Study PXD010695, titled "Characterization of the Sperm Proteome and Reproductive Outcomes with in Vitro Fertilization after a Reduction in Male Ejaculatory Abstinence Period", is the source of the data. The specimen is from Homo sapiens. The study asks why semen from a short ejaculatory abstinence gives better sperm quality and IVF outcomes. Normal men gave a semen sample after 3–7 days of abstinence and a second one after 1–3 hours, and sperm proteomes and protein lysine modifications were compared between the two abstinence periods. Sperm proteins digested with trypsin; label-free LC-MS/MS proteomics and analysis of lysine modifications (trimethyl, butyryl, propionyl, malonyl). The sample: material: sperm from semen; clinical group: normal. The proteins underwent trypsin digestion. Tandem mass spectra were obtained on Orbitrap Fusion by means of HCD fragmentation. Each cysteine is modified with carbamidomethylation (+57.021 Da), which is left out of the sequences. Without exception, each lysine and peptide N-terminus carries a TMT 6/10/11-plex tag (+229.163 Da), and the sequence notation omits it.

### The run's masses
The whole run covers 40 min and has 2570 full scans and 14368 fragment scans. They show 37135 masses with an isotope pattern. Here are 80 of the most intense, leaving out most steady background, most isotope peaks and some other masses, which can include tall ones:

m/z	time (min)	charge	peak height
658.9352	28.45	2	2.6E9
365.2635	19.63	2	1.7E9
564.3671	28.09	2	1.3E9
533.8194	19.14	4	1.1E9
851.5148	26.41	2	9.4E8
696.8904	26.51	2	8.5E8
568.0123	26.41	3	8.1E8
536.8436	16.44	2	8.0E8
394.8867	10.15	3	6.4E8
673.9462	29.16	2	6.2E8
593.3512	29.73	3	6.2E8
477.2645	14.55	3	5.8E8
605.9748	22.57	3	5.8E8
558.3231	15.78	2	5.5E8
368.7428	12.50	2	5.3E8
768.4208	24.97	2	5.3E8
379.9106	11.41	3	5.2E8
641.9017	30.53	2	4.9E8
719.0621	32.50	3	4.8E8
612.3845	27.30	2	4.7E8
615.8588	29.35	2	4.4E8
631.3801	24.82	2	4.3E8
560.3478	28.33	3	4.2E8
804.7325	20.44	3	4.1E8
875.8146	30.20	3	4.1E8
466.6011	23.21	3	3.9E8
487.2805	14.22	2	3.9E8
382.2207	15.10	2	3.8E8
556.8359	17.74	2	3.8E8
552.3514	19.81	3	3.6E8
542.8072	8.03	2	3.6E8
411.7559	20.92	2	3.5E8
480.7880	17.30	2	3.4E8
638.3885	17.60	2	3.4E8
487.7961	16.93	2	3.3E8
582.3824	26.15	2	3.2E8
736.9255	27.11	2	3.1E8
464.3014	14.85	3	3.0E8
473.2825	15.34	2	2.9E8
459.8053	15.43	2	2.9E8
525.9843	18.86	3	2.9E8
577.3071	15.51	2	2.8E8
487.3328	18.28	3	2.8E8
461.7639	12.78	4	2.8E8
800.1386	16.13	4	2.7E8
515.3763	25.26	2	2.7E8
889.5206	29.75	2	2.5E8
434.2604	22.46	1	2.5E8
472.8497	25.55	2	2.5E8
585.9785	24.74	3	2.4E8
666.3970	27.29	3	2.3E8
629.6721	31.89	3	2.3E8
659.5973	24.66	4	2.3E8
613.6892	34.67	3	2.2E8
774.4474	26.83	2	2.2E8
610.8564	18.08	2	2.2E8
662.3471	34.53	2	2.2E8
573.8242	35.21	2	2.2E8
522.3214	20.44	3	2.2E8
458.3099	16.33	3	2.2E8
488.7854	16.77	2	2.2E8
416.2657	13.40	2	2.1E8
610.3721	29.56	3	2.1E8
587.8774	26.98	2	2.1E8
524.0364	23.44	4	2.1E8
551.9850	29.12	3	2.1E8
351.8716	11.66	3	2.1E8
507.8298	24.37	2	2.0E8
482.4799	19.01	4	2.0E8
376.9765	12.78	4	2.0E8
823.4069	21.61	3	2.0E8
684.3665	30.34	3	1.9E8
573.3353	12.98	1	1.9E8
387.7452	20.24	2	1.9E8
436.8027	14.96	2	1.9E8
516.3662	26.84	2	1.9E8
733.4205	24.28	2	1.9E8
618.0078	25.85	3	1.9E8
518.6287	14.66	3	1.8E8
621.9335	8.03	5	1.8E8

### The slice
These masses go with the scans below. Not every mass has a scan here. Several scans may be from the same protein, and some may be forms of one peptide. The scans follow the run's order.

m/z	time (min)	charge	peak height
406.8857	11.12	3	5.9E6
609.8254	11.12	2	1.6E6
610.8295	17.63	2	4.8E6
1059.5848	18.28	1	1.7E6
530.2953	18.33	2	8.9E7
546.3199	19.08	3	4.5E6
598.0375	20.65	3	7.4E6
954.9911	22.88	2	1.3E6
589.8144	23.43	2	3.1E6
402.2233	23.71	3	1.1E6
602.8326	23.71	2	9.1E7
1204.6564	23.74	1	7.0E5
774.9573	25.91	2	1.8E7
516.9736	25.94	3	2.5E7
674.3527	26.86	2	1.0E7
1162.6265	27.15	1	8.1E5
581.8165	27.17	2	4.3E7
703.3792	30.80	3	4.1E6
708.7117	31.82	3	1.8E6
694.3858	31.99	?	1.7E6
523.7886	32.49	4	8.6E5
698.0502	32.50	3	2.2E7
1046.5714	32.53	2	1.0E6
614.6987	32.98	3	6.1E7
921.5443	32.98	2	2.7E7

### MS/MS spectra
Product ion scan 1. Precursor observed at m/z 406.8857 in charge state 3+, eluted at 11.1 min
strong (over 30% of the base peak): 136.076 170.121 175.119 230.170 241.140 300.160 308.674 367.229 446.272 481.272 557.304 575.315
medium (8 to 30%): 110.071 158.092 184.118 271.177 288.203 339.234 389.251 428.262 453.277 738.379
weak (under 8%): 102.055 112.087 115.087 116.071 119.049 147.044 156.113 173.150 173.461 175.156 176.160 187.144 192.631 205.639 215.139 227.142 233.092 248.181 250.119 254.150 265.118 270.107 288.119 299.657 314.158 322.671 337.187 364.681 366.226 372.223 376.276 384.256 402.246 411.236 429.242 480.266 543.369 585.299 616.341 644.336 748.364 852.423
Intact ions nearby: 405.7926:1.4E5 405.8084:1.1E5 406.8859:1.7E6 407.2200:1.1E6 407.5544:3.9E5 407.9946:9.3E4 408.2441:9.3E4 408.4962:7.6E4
Interpreted peaks: 102.055 [immonium E], 110.071 [immonium H], 112.087 [immonium R-NH3], 136.076 [immonium Y], 158.092 [y1-NH3], 175.119 [y1], 184.118 [b1²⁺], 187.144 [TL-CO internal], 215.139 [TL internal], 230.170 [whole tag], 241.140 [b2²⁺], 270.107 [EGT-H2O internal], 271.177 [y2-NH3], 288.119 [EGT internal], 288.203 [y2], 314.158 [b3-NH3²⁺], 322.671 [b3²⁺], 339.234 [a1], 367.229 [b1], 372.223 [y3-NH3], 389.251 [y3], 428.262 [y4-H2O], 429.242 [y4-NH3], 446.272 [y4], 453.277 [a2], 481.272 [b2], 557.304 [y5-H2O], 575.315 [y5], 616.341 [a3], 644.336 [b3], 738.379 [y6], 852.423 [y7]
Call: HNYEGTLR
P(correct): 0.99
Other contenders: none found

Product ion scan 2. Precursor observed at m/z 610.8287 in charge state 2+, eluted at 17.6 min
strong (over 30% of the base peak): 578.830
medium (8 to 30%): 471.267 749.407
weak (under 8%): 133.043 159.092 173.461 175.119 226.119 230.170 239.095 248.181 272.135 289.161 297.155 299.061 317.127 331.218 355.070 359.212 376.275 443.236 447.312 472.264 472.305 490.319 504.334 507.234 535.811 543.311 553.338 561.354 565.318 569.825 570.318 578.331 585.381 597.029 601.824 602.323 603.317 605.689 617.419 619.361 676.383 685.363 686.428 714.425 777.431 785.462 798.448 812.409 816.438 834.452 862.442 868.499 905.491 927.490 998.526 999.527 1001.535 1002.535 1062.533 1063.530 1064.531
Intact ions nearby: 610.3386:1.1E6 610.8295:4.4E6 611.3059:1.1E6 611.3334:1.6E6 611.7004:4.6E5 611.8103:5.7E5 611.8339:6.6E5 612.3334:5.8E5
Interpreted peaks: 175.119 [y1], 230.170 [whole tag], 272.135 [y2-NH3], 289.161 [y2], 331.218 [a1], 359.212 [b1], 443.236 [y4-CH4SO], 507.234 [y4], 578.830 [precursor-CH4SO²⁺], 585.381 [b3], 601.824 [precursor-H2O²⁺], 602.323 [precursor-NH3²⁺], 685.363 [y6-CH4SO], 686.428 [a4], 714.425 [b4], 785.462 [b5], 798.448 [y7-CH4SO], 862.442 [y7], 868.499 [b6-CH4SO]
Call: EILEAM[+15.9949]NR
P(correct): 0.90
Other contenders: none found

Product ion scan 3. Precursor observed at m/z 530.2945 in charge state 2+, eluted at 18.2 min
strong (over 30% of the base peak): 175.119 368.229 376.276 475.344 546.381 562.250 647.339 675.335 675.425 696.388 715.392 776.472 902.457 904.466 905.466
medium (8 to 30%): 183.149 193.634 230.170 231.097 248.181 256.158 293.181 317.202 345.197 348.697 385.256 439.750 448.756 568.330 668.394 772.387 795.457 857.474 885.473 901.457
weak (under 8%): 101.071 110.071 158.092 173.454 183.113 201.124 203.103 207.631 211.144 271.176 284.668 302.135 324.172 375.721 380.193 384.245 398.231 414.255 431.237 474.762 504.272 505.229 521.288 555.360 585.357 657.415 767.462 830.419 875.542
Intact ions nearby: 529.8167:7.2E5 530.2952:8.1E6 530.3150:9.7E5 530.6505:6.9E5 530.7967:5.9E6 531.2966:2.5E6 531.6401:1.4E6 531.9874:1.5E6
Interpreted peaks: 158.092 [y1-NH3], 175.119 [y1], 230.170 [whole tag], 271.176 [y2-NH3], 317.202 [a1], 345.197 [b1], 368.229 [y3-NH3], 385.256 [y3], 505.229 [b2], 521.288 [precursor-H2O²⁺], 555.360 [y5], 562.250 [b3], 647.339 [a4], 675.335 [b4], 715.392 [y6], 772.387 [b5], 857.474 [a6], 885.473 [b6]
Call: DCGIPLR
P(correct): 0.99
Other contenders: none found

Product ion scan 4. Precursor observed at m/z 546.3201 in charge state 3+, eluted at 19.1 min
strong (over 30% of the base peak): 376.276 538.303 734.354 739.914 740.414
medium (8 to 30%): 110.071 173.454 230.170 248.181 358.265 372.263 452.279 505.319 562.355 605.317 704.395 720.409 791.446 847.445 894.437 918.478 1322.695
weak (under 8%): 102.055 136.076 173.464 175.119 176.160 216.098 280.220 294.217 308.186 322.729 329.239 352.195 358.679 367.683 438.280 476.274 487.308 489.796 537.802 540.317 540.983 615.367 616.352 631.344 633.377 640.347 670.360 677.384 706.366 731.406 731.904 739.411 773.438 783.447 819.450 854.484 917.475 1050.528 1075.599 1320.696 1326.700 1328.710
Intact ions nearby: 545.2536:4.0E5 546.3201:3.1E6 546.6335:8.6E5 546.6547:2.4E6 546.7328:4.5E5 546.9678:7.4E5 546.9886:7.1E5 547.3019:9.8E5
Interpreted peaks: 230.170 [whole tag], 294.217 [b1²⁺], 322.729 [b2²⁺], 358.265 [y1-H2O], 372.263 [b3²⁺], 376.276 [y1], 452.279 [b4²⁺], 538.303 [b6²⁺], 540.317 [precursor-H2O³⁺], 562.355 [y2], 631.344 [b7²⁺], 677.384 [y3], 894.437 [y5], 1050.528 [y7], 1075.599 [b6]
Call: KGVCGDWK
P(correct): 0.99
Other contenders: none found

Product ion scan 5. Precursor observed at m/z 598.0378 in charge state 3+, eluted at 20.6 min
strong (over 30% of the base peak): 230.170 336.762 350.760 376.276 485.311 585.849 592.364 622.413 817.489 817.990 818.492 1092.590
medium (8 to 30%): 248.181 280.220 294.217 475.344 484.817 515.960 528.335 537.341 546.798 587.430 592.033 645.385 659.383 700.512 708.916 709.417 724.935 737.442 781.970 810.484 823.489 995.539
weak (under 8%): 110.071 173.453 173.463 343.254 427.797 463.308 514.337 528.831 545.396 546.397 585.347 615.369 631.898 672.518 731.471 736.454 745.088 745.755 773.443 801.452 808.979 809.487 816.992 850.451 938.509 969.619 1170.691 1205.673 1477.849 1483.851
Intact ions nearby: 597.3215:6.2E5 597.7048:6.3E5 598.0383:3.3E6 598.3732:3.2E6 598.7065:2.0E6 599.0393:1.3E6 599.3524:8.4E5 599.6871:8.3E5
Interpreted peaks: 230.170 [whole tag], 294.217 [b1²⁺], 350.760 [b2²⁺], 376.276 [y1], 427.797 [b4²⁺], 475.344 [y2], 485.311 [b5²⁺], 528.831 [b6²⁺], 546.798 [y8²⁺], 585.849 [b7²⁺], 587.430 [b1], 592.033 [precursor-H2O³⁺], 592.364 [precursor-NH3³⁺], 622.413 [y3], 659.383 [b8²⁺], 672.518 [a2], 700.512 [b2], 708.916 [b9²⁺], 709.417 [b9²⁺+i], 736.454 [y4], 823.489 [y5], 938.509 [y6], 969.619 [b5], 995.539 [y7], 1092.590 [y8], 1170.691 [b7], 1205.673 [y9]
Call: KIPGN[+0.9840]SNFVK
P(correct): 0.95
Other contenders: none found

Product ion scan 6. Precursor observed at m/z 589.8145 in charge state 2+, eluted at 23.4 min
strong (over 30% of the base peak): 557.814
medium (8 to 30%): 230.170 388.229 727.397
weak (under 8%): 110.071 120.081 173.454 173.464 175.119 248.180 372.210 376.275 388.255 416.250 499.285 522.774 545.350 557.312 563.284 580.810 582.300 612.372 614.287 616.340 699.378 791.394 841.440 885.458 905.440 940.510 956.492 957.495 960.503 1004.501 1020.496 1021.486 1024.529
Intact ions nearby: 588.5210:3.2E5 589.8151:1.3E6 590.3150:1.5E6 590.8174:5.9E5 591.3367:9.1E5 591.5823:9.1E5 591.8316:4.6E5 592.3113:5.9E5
Interpreted peaks: 175.119 [y1], 230.170 [whole tag], 388.229 [y3], 388.255 [a1], 416.250 [b1], 499.285 [b2-CH4SO], 557.814 [precursor-CH4SO²⁺], 563.284 [b2], 580.810 [precursor-H2O²⁺], 612.372 [b3-CH4SO], 616.340 [y5], 699.378 [y6-CH4SO], 727.397 [b4-CH4SO], 791.394 [b4], 841.440 [b5-CH4SO], 905.440 [b5], 940.510 [b6-CH4SO], 1004.501 [b6]
Call: WM[+15.9949]LDNVR
P(correct): 0.99
Other contenders: none found

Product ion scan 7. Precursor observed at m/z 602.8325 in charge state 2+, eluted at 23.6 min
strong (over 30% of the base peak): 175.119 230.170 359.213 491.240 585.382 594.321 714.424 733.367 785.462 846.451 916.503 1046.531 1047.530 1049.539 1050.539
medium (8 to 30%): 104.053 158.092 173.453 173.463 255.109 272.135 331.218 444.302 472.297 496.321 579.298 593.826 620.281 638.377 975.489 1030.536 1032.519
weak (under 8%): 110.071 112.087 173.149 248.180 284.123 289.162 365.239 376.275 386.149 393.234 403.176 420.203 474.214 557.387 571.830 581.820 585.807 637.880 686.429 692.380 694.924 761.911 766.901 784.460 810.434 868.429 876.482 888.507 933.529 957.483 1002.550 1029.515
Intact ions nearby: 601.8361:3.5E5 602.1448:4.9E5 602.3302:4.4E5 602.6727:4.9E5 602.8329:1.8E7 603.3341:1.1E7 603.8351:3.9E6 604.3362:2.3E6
Against scan 2, the neutral mass is about 15.99 Da lighter. The peaks in common include scan 2's b1, b3, b4, b5, y1 and y2. Moved by the same mass: scan 2's y4 to 491.240, y7 to 846.451.
Interpreted peaks: 104.053 [immonium M], 112.087 [immonium R-NH3], 158.092 [y1-NH3], 175.119 [y1], 230.170 [whole tag], 272.135 [y2-NH3], 289.162 [y2], 331.218 [a1], 359.213 [b1], 403.176 [y3-NH3], 420.203 [y3], 444.302 [a2], 472.297 [b2], 474.214 [y4-NH3], 491.240 [y4], 557.387 [a3], 585.382 [b3], 593.826 [precursor-H2O²⁺], 594.321 [precursor-NH3²⁺], 620.281 [y5], 686.429 [a4], 714.424 [b4], 733.367 [y6], 785.462 [b5], 846.451 [y7], 888.507 [a6], 916.503 [b6], 1002.550 [a7], 1030.536 [b7]
Call: EILEAMNR
P(correct): 0.99
Other contenders: none found

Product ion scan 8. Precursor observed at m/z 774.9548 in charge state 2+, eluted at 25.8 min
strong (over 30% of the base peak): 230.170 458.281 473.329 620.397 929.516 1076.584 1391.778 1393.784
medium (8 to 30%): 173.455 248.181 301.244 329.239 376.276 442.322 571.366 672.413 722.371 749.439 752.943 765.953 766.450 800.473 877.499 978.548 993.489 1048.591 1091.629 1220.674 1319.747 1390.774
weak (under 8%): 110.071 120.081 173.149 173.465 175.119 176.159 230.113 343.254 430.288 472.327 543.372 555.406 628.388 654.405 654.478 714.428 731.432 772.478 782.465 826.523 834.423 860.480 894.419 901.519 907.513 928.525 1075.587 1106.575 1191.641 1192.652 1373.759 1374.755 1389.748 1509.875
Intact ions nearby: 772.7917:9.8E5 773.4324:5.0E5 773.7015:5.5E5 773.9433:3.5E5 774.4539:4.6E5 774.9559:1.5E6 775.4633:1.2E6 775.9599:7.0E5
Interpreted peaks: 120.081 [immonium F], 230.113 [TQ internal], 230.170 [whole tag], 301.244 [a1], 329.239 [b1], 376.276 [y1], 430.288 [a2], 458.281 [b2], 473.329 [y2], 543.372 [a3], 571.366 [b3], 620.397 [y3], 654.405 [b4-H2O], 672.413 [b4], 731.432 [y4-H2O], 749.439 [y4], 765.953 [precursor-H2O²⁺], 766.450 [precursor-NH3²⁺], 772.478 [a5], 782.465 [b5-H2O], 800.473 [b5], 860.480 [y5-NH3], 877.499 [y5], 901.519 [a6], 929.516 [b6], 978.548 [y6], 1048.591 [a7], 1076.584 [b7], 1091.629 [y7], 1220.674 [y8]
Call: VELTQEFPK
P(correct): 0.99
Other contenders: none found

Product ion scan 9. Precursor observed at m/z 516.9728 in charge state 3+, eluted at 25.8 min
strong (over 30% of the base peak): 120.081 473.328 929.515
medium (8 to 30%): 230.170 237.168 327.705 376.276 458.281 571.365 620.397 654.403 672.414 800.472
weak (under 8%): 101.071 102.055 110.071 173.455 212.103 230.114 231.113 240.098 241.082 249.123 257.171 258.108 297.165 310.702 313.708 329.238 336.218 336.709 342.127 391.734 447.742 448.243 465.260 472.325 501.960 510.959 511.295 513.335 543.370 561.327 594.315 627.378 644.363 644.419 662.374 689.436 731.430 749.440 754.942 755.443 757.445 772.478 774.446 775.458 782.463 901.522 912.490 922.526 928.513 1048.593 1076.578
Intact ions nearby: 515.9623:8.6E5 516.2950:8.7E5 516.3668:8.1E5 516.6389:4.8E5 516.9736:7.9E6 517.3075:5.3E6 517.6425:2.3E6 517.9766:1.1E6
Same neutral mass as scan 8, in a different charge state and at about the same time. Shared peaks include scan 8's b4, b5, b6, b7, y1, y2, y3 and y4.
Interpreted peaks: 101.071 [immonium Q], 102.055 [immonium E], 120.081 [immonium F], 212.103 [TQ-H2O internal], 230.114 [TQ internal], 230.170 [whole tag], 237.168 [y2²⁺], 240.098 [QE-H2O internal], 258.108 [QE internal], 310.702 [y3²⁺], 329.238 [b1], 376.276 [y1], 458.281 [b2], 473.328 [y2], 511.295 [precursor-NH3³⁺], 543.370 [a3], 571.365 [b3], 620.397 [y3], 644.419 [a4], 654.403 [b4-H2O], 672.414 [b4], 731.430 [y4-H2O], 749.440 [y4], 772.478 [a5], 782.463 [b5-H2O], 800.472 [b5], 901.522 [a6], 912.490 [b6-NH3], 929.515 [b6], 1048.593 [a7], 1076.578 [b7]
Call: VELTQEFPK
P(correct): 0.99
Other contenders: none found

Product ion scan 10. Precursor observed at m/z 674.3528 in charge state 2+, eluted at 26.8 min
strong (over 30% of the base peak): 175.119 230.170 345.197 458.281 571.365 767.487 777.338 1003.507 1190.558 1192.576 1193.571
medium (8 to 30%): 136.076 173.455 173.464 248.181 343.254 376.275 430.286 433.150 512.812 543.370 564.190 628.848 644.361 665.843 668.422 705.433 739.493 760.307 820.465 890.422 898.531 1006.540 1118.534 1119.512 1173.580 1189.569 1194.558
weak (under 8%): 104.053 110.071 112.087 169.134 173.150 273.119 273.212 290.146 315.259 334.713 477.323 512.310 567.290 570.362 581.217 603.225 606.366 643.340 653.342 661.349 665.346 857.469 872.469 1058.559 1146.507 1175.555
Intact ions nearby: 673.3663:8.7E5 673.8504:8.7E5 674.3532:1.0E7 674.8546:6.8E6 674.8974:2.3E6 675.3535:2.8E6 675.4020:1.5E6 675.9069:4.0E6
Interpreted peaks: 104.053 [immonium M], 112.087 [immonium R-NH3], 175.119 [y1], 230.170 [whole tag], 273.119 [y2-NH3], 290.146 [y2], 345.197 [b1], 430.286 [a2], 433.150 [y3-NH3], 458.281 [b2], 543.370 [a3], 564.190 [y4-NH3], 571.365 [b3], 581.217 [y4], 603.225 [PVMCD internal], 665.346 [precursor-H2O²⁺], 665.843 [precursor-NH3²⁺], 668.422 [b4], 739.493 [a5], 760.307 [y6-NH3], 767.487 [b5], 777.338 [y6], 890.422 [y7], 898.531 [b6], 1003.507 [y8], 1058.559 [b7], 1173.580 [b8]
Call: DLLPVMCDR
P(correct): 0.99
Other contenders: none found

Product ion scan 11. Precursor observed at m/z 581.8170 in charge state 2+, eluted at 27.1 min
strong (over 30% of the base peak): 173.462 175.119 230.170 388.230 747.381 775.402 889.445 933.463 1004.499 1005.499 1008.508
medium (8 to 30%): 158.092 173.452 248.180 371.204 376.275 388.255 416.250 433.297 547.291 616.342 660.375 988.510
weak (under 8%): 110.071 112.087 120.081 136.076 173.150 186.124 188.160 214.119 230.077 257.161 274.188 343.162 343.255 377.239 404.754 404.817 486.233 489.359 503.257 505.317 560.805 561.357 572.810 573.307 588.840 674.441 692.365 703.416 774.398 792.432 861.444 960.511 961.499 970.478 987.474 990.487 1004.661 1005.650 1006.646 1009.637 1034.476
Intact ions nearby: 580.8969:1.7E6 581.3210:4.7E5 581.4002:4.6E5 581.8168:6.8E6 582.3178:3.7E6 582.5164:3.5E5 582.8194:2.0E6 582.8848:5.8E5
Compared with scan 6, this peptide measures about 15.99 Da lighter. Shared peaks include that scan's b1, y1, y3 and y5. Moved by the same mass: that scan's b2 to 547.291, b4 to 775.402, b5 to 889.445, b6 to 988.510.
Interpreted peaks: 112.087 [immonium R-NH3], 158.092 [y1-NH3], 175.119 [y1], 186.124 [NV-CO internal], 214.119 [NV internal], 230.077 [DN internal], 230.170 [whole tag], 257.161 [y2-NH3], 274.188 [y2], 343.162 [LDN internal], 371.204 [y3-NH3], 388.230 [y3], 388.255 [a1], 416.250 [b1], 486.233 [y4-NH3], 503.257 [y4], 547.291 [b2], 572.810 [precursor-H2O²⁺], 573.307 [precursor-NH3²⁺], 616.342 [y5], 660.375 [b3], 747.381 [y6], 775.402 [b4], 861.444 [a5], 889.445 [b5], 988.510 [b6]
Call: WMLDNVR
P(correct): 0.99
Other contenders: none found

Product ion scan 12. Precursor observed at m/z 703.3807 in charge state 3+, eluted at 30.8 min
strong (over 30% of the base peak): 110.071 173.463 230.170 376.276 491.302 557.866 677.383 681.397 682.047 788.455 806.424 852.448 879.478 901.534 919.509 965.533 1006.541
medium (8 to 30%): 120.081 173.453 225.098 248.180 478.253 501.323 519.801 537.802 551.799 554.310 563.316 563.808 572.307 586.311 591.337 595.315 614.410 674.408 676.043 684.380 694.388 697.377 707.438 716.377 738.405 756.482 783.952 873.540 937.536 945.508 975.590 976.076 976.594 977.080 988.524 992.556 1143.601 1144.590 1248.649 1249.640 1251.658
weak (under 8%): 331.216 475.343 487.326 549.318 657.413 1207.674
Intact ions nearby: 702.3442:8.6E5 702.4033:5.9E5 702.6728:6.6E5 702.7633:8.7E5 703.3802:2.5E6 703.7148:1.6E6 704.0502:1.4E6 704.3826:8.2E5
Interpreted peaks: 110.071 [immonium H], 120.081 [immonium F], 225.098 [HS internal], 230.170 [whole tag], 331.216 [b1], 376.276 [y1], 478.253 [b2], 491.302 [y2], 551.799 [b7²⁺], 572.307 [y7²⁺], 586.311 [b8-H2O²⁺], 591.337 [b3], 595.315 [b8²⁺], 674.408 [b4-CH4SO], 677.383 [y3], 682.047 [precursor-CH4SO³⁺], 697.377 [precursor-H2O³⁺], 716.377 [b10²⁺], 738.405 [b4], 788.455 [b5-CH4SO], 806.424 [y4], 852.448 [b5], 901.534 [b6-CH4SO], 919.509 [y5], 937.536 [a6], 965.533 [b6], 988.524 [y6-H2O], 1006.541 [y6], 1143.601 [y7]
Call: TM[+15.9949]LFNIHSLEWDK
P(correct): 0.99
Other contenders: none found

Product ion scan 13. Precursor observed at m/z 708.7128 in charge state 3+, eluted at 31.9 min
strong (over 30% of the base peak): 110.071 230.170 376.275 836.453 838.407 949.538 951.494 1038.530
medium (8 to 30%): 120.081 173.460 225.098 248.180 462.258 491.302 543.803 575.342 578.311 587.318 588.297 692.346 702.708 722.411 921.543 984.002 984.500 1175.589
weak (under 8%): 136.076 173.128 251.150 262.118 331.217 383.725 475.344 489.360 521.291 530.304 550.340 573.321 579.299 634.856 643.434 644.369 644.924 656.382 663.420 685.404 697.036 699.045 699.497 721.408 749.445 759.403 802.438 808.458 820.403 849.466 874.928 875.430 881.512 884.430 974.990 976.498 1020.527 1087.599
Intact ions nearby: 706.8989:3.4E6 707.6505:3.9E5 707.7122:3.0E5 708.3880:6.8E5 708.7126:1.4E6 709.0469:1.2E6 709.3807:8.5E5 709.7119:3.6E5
Against scan 12, the neutral mass is about 16.00 Da heavier. Shared peaks include scan 12's b1, y1 and y2.
Interpreted peaks: 110.071 [immonium H], 120.081 [immonium F], 225.098 [HS internal], 230.170 [whole tag], 251.150 [IH internal], 262.118 [FN internal], 331.217 [b1], 376.275 [y1], 462.258 [b2], 491.302 [y2], 543.803 [b7²⁺], 575.342 [b3], 578.311 [b8-H2O²⁺], 587.318 [b8²⁺], 588.297 [y7²⁺], 634.856 [b9-H2O²⁺], 692.346 [y3-NH3], 702.708 [precursor-H2O³⁺], 722.411 [b4], 808.458 [a5], 820.403 [y4-H2O], 836.453 [b5], 838.407 [y4], 874.928 [b12²⁺], 875.430 [b12²⁺+i], 921.543 [a6], 949.538 [b6], 951.494 [y5], 1020.527 [y6-H2O], 1038.530 [y6], 1175.589 [y7]
Call: TMLFNIHSLEW[+31.9898]DK
P(correct): 0.90
Other contenders: none found

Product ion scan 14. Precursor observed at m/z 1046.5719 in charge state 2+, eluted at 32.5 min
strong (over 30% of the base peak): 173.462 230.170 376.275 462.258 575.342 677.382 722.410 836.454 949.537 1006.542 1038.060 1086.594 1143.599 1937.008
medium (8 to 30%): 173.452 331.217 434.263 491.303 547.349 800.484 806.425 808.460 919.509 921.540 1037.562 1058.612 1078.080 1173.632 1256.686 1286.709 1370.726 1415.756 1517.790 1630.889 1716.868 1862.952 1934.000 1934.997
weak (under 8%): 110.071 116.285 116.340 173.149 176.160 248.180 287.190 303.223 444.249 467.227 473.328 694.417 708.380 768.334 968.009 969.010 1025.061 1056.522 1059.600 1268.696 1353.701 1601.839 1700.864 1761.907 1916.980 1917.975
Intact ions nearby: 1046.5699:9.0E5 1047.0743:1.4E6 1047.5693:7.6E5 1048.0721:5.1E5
Against scan 12, the neutral mass is about 15.99 Da lighter. The peaks in common include scan 12's b1, y1, y2, y3, y4, y5, y6 and y7. Moved by the same mass: that scan's b2 to 462.258, b3 to 575.342, b4 to 722.410, b5 to 836.454, b6 to 949.537.
Interpreted peaks: 110.071 [immonium H], 230.170 [whole tag], 303.223 [a1], 331.217 [b1], 376.275 [y1], 434.263 [a2], 444.249 [b2-H2O], 462.258 [b2], 467.227 [HSLE internal], 491.303 [y2], 547.349 [a3], 575.342 [b3], 677.382 [y3], 694.417 [a4], 708.380 [b10²⁺], 722.410 [b4], 806.425 [y4], 808.460 [a5], 836.454 [b5], 919.509 [y5], 921.540 [a6], 949.537 [b6], 1006.542 [y6], 1037.562 [precursor-H2O²⁺], 1038.060 [precursor-NH3²⁺], 1086.594 [b7], 1143.599 [y7], 1173.632 [b8], 1256.686 [y8], 1268.696 [b9-H2O], 1286.709 [b9], 1353.701 [y9-NH3], 1370.726 [y9], 1415.756 [b10], 1517.790 [y10], 1601.839 [b11], 1630.889 [y11], 1716.868 [b12], 1761.907 [y12]
Call: TMLFNIHSLEWDK
P(correct): 0.99
Other contenders: none found

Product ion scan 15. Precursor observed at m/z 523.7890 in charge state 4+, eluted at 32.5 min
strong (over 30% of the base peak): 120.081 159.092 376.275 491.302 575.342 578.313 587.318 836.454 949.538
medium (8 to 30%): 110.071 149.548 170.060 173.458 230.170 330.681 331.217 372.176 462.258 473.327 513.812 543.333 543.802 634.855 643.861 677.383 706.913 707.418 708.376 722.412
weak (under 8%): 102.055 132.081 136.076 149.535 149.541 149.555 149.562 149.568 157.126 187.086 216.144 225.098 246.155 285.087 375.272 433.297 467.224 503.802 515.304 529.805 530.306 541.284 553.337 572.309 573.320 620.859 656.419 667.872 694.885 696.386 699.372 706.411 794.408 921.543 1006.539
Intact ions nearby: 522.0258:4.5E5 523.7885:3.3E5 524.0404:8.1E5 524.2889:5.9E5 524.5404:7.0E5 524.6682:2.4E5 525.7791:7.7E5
Same neutral mass as scan 14, at another charge and at about the same time. The peaks in common include that scan's b4, b5, b6, b10²⁺, y1, y2, y3 and y6.
Interpreted peaks: 102.055 [immonium E], 110.071 [immonium H], 120.081 [immonium F], 159.092 [immonium W], 225.098 [HS internal], 230.170 [whole tag], 246.155 [y2²⁺], 330.681 [y3-NH3²⁺], 331.217 [b1], 376.275 [y1], 462.258 [b2], 467.224 [HSLE internal], 491.302 [y2], 543.802 [b7²⁺], 572.309 [y7²⁺], 575.342 [b3], 578.313 [b8-H2O²⁺], 587.318 [b8²⁺], 634.855 [b9-H2O²⁺], 643.861 [b9²⁺], 677.383 [y3], 699.372 [b10-H2O²⁺], 708.376 [b10²⁺], 722.412 [b4], 836.454 [b5], 921.543 [a6], 949.538 [b6], 1006.539 [y6]
Call: TMLFNIHSLEWDK
P(correct): 0.99
Other contenders: none found

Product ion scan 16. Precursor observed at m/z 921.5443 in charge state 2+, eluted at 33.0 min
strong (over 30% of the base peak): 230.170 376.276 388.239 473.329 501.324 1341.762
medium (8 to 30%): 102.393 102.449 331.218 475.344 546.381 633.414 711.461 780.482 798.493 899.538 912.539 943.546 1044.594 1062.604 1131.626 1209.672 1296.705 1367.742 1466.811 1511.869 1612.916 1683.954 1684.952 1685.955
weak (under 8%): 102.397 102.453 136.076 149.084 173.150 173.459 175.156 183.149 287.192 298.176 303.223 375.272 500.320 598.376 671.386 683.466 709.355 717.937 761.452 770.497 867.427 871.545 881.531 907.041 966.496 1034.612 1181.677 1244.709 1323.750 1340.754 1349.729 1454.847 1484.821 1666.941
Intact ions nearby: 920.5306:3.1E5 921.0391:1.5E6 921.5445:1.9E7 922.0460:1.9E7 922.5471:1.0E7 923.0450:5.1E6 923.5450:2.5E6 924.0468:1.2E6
Interpreted peaks: 136.076 [immonium Y], 230.170 [whole tag], 298.176 [PLS internal], 303.223 [a1], 331.218 [b1], 376.276 [y1], 388.239 [b2], 473.329 [a3], 475.344 [y2], 501.324 [b3], 546.381 [y3], 598.376 [b4], 633.414 [y4], 671.386 [y10²⁺], 683.466 [a5], 709.355 [PLSTYF internal], 711.461 [b5], 770.497 [a6], 780.482 [y5], 798.493 [b6], 871.545 [a7], 881.531 [b7-H2O], 899.538 [b7], 912.539 [precursor-H2O²⁺], 943.546 [y6], 1034.612 [a8], 1044.594 [y7], 1062.604 [b8], 1131.626 [y8], 1181.677 [a9], 1209.672 [b9], 1244.709 [y9], 1296.705 [b10], 1323.750 [y10-H2O], 1341.762 [y10], 1349.729 [b11-H2O], 1367.742 [b11], 1454.847 [y11], 1466.811 [b12], 1511.869 [y12]
Call: TGLPLSTYFSAVK
P(correct): 0.99
Other contenders: none found

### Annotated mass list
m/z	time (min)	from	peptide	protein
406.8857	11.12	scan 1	HNYEGTLR	USP7
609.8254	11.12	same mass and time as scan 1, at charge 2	HNYEGTLR	USP7
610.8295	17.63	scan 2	EILEAM[+15.9949]NR	GK2
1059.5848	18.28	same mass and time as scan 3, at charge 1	DCGIPLR	GK2
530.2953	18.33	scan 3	DCGIPLR	GK2
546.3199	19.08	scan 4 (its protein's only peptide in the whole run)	KGVCGDWK	SULT2B1 (rests on one peptide)
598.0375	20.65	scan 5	KIPGN[+0.9840]SNFVK	GK2
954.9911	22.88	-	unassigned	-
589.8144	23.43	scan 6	WM[+15.9949]LDNVR	GK2
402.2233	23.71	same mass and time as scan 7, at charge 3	EILEAMNR	GK2
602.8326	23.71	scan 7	EILEAMNR	GK2
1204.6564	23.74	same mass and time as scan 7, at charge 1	EILEAMNR	GK2
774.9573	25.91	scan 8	VELTQEFPK	GK2
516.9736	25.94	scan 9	VELTQEFPK	GK2
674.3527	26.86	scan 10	DLLPVMCDR	USP7
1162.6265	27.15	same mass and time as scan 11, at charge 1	WMLDNVR	GK2
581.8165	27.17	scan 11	WMLDNVR	GK2
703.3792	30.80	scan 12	TM[+15.9949]LFNIHSLEWDK	GK2 (or a close relative)
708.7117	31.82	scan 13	TMLFNIHSLEW[+31.9898]DK	GK2 (or a close relative)
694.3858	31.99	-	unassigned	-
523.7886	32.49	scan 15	TMLFNIHSLEWDK	GK2 (or a close relative)
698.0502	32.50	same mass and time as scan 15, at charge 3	TMLFNIHSLEWDK	GK2 (or a close relative)
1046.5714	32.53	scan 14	TMLFNIHSLEWDK	GK2 (or a close relative)
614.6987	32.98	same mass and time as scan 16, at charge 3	TGLPLSTYFSAVK	GK2 (or a close relative)
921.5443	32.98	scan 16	TGLPLSTYFSAVK	GK2 (or a close relative)

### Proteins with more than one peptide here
- Scans 1 and 10: 2 peptides of Ubiquitin carboxyl-terminal hydrolase 7 (USP7, Q93009). These scans cover residues 715-723 and 855-862 of its 1102 residues.
- Scans 2, 3, 5, 6, 7, 8, 9, 11, 12, 13, 14, 15 and 16: 7 peptides of Glycerol kinase 2 (GK2, Q14410). These scans cover residues 41-49, 129-138, 141-153, 156-162, 205-217 and 406-420 of its 553 residues. 2 of the peptides could also come from a close relative.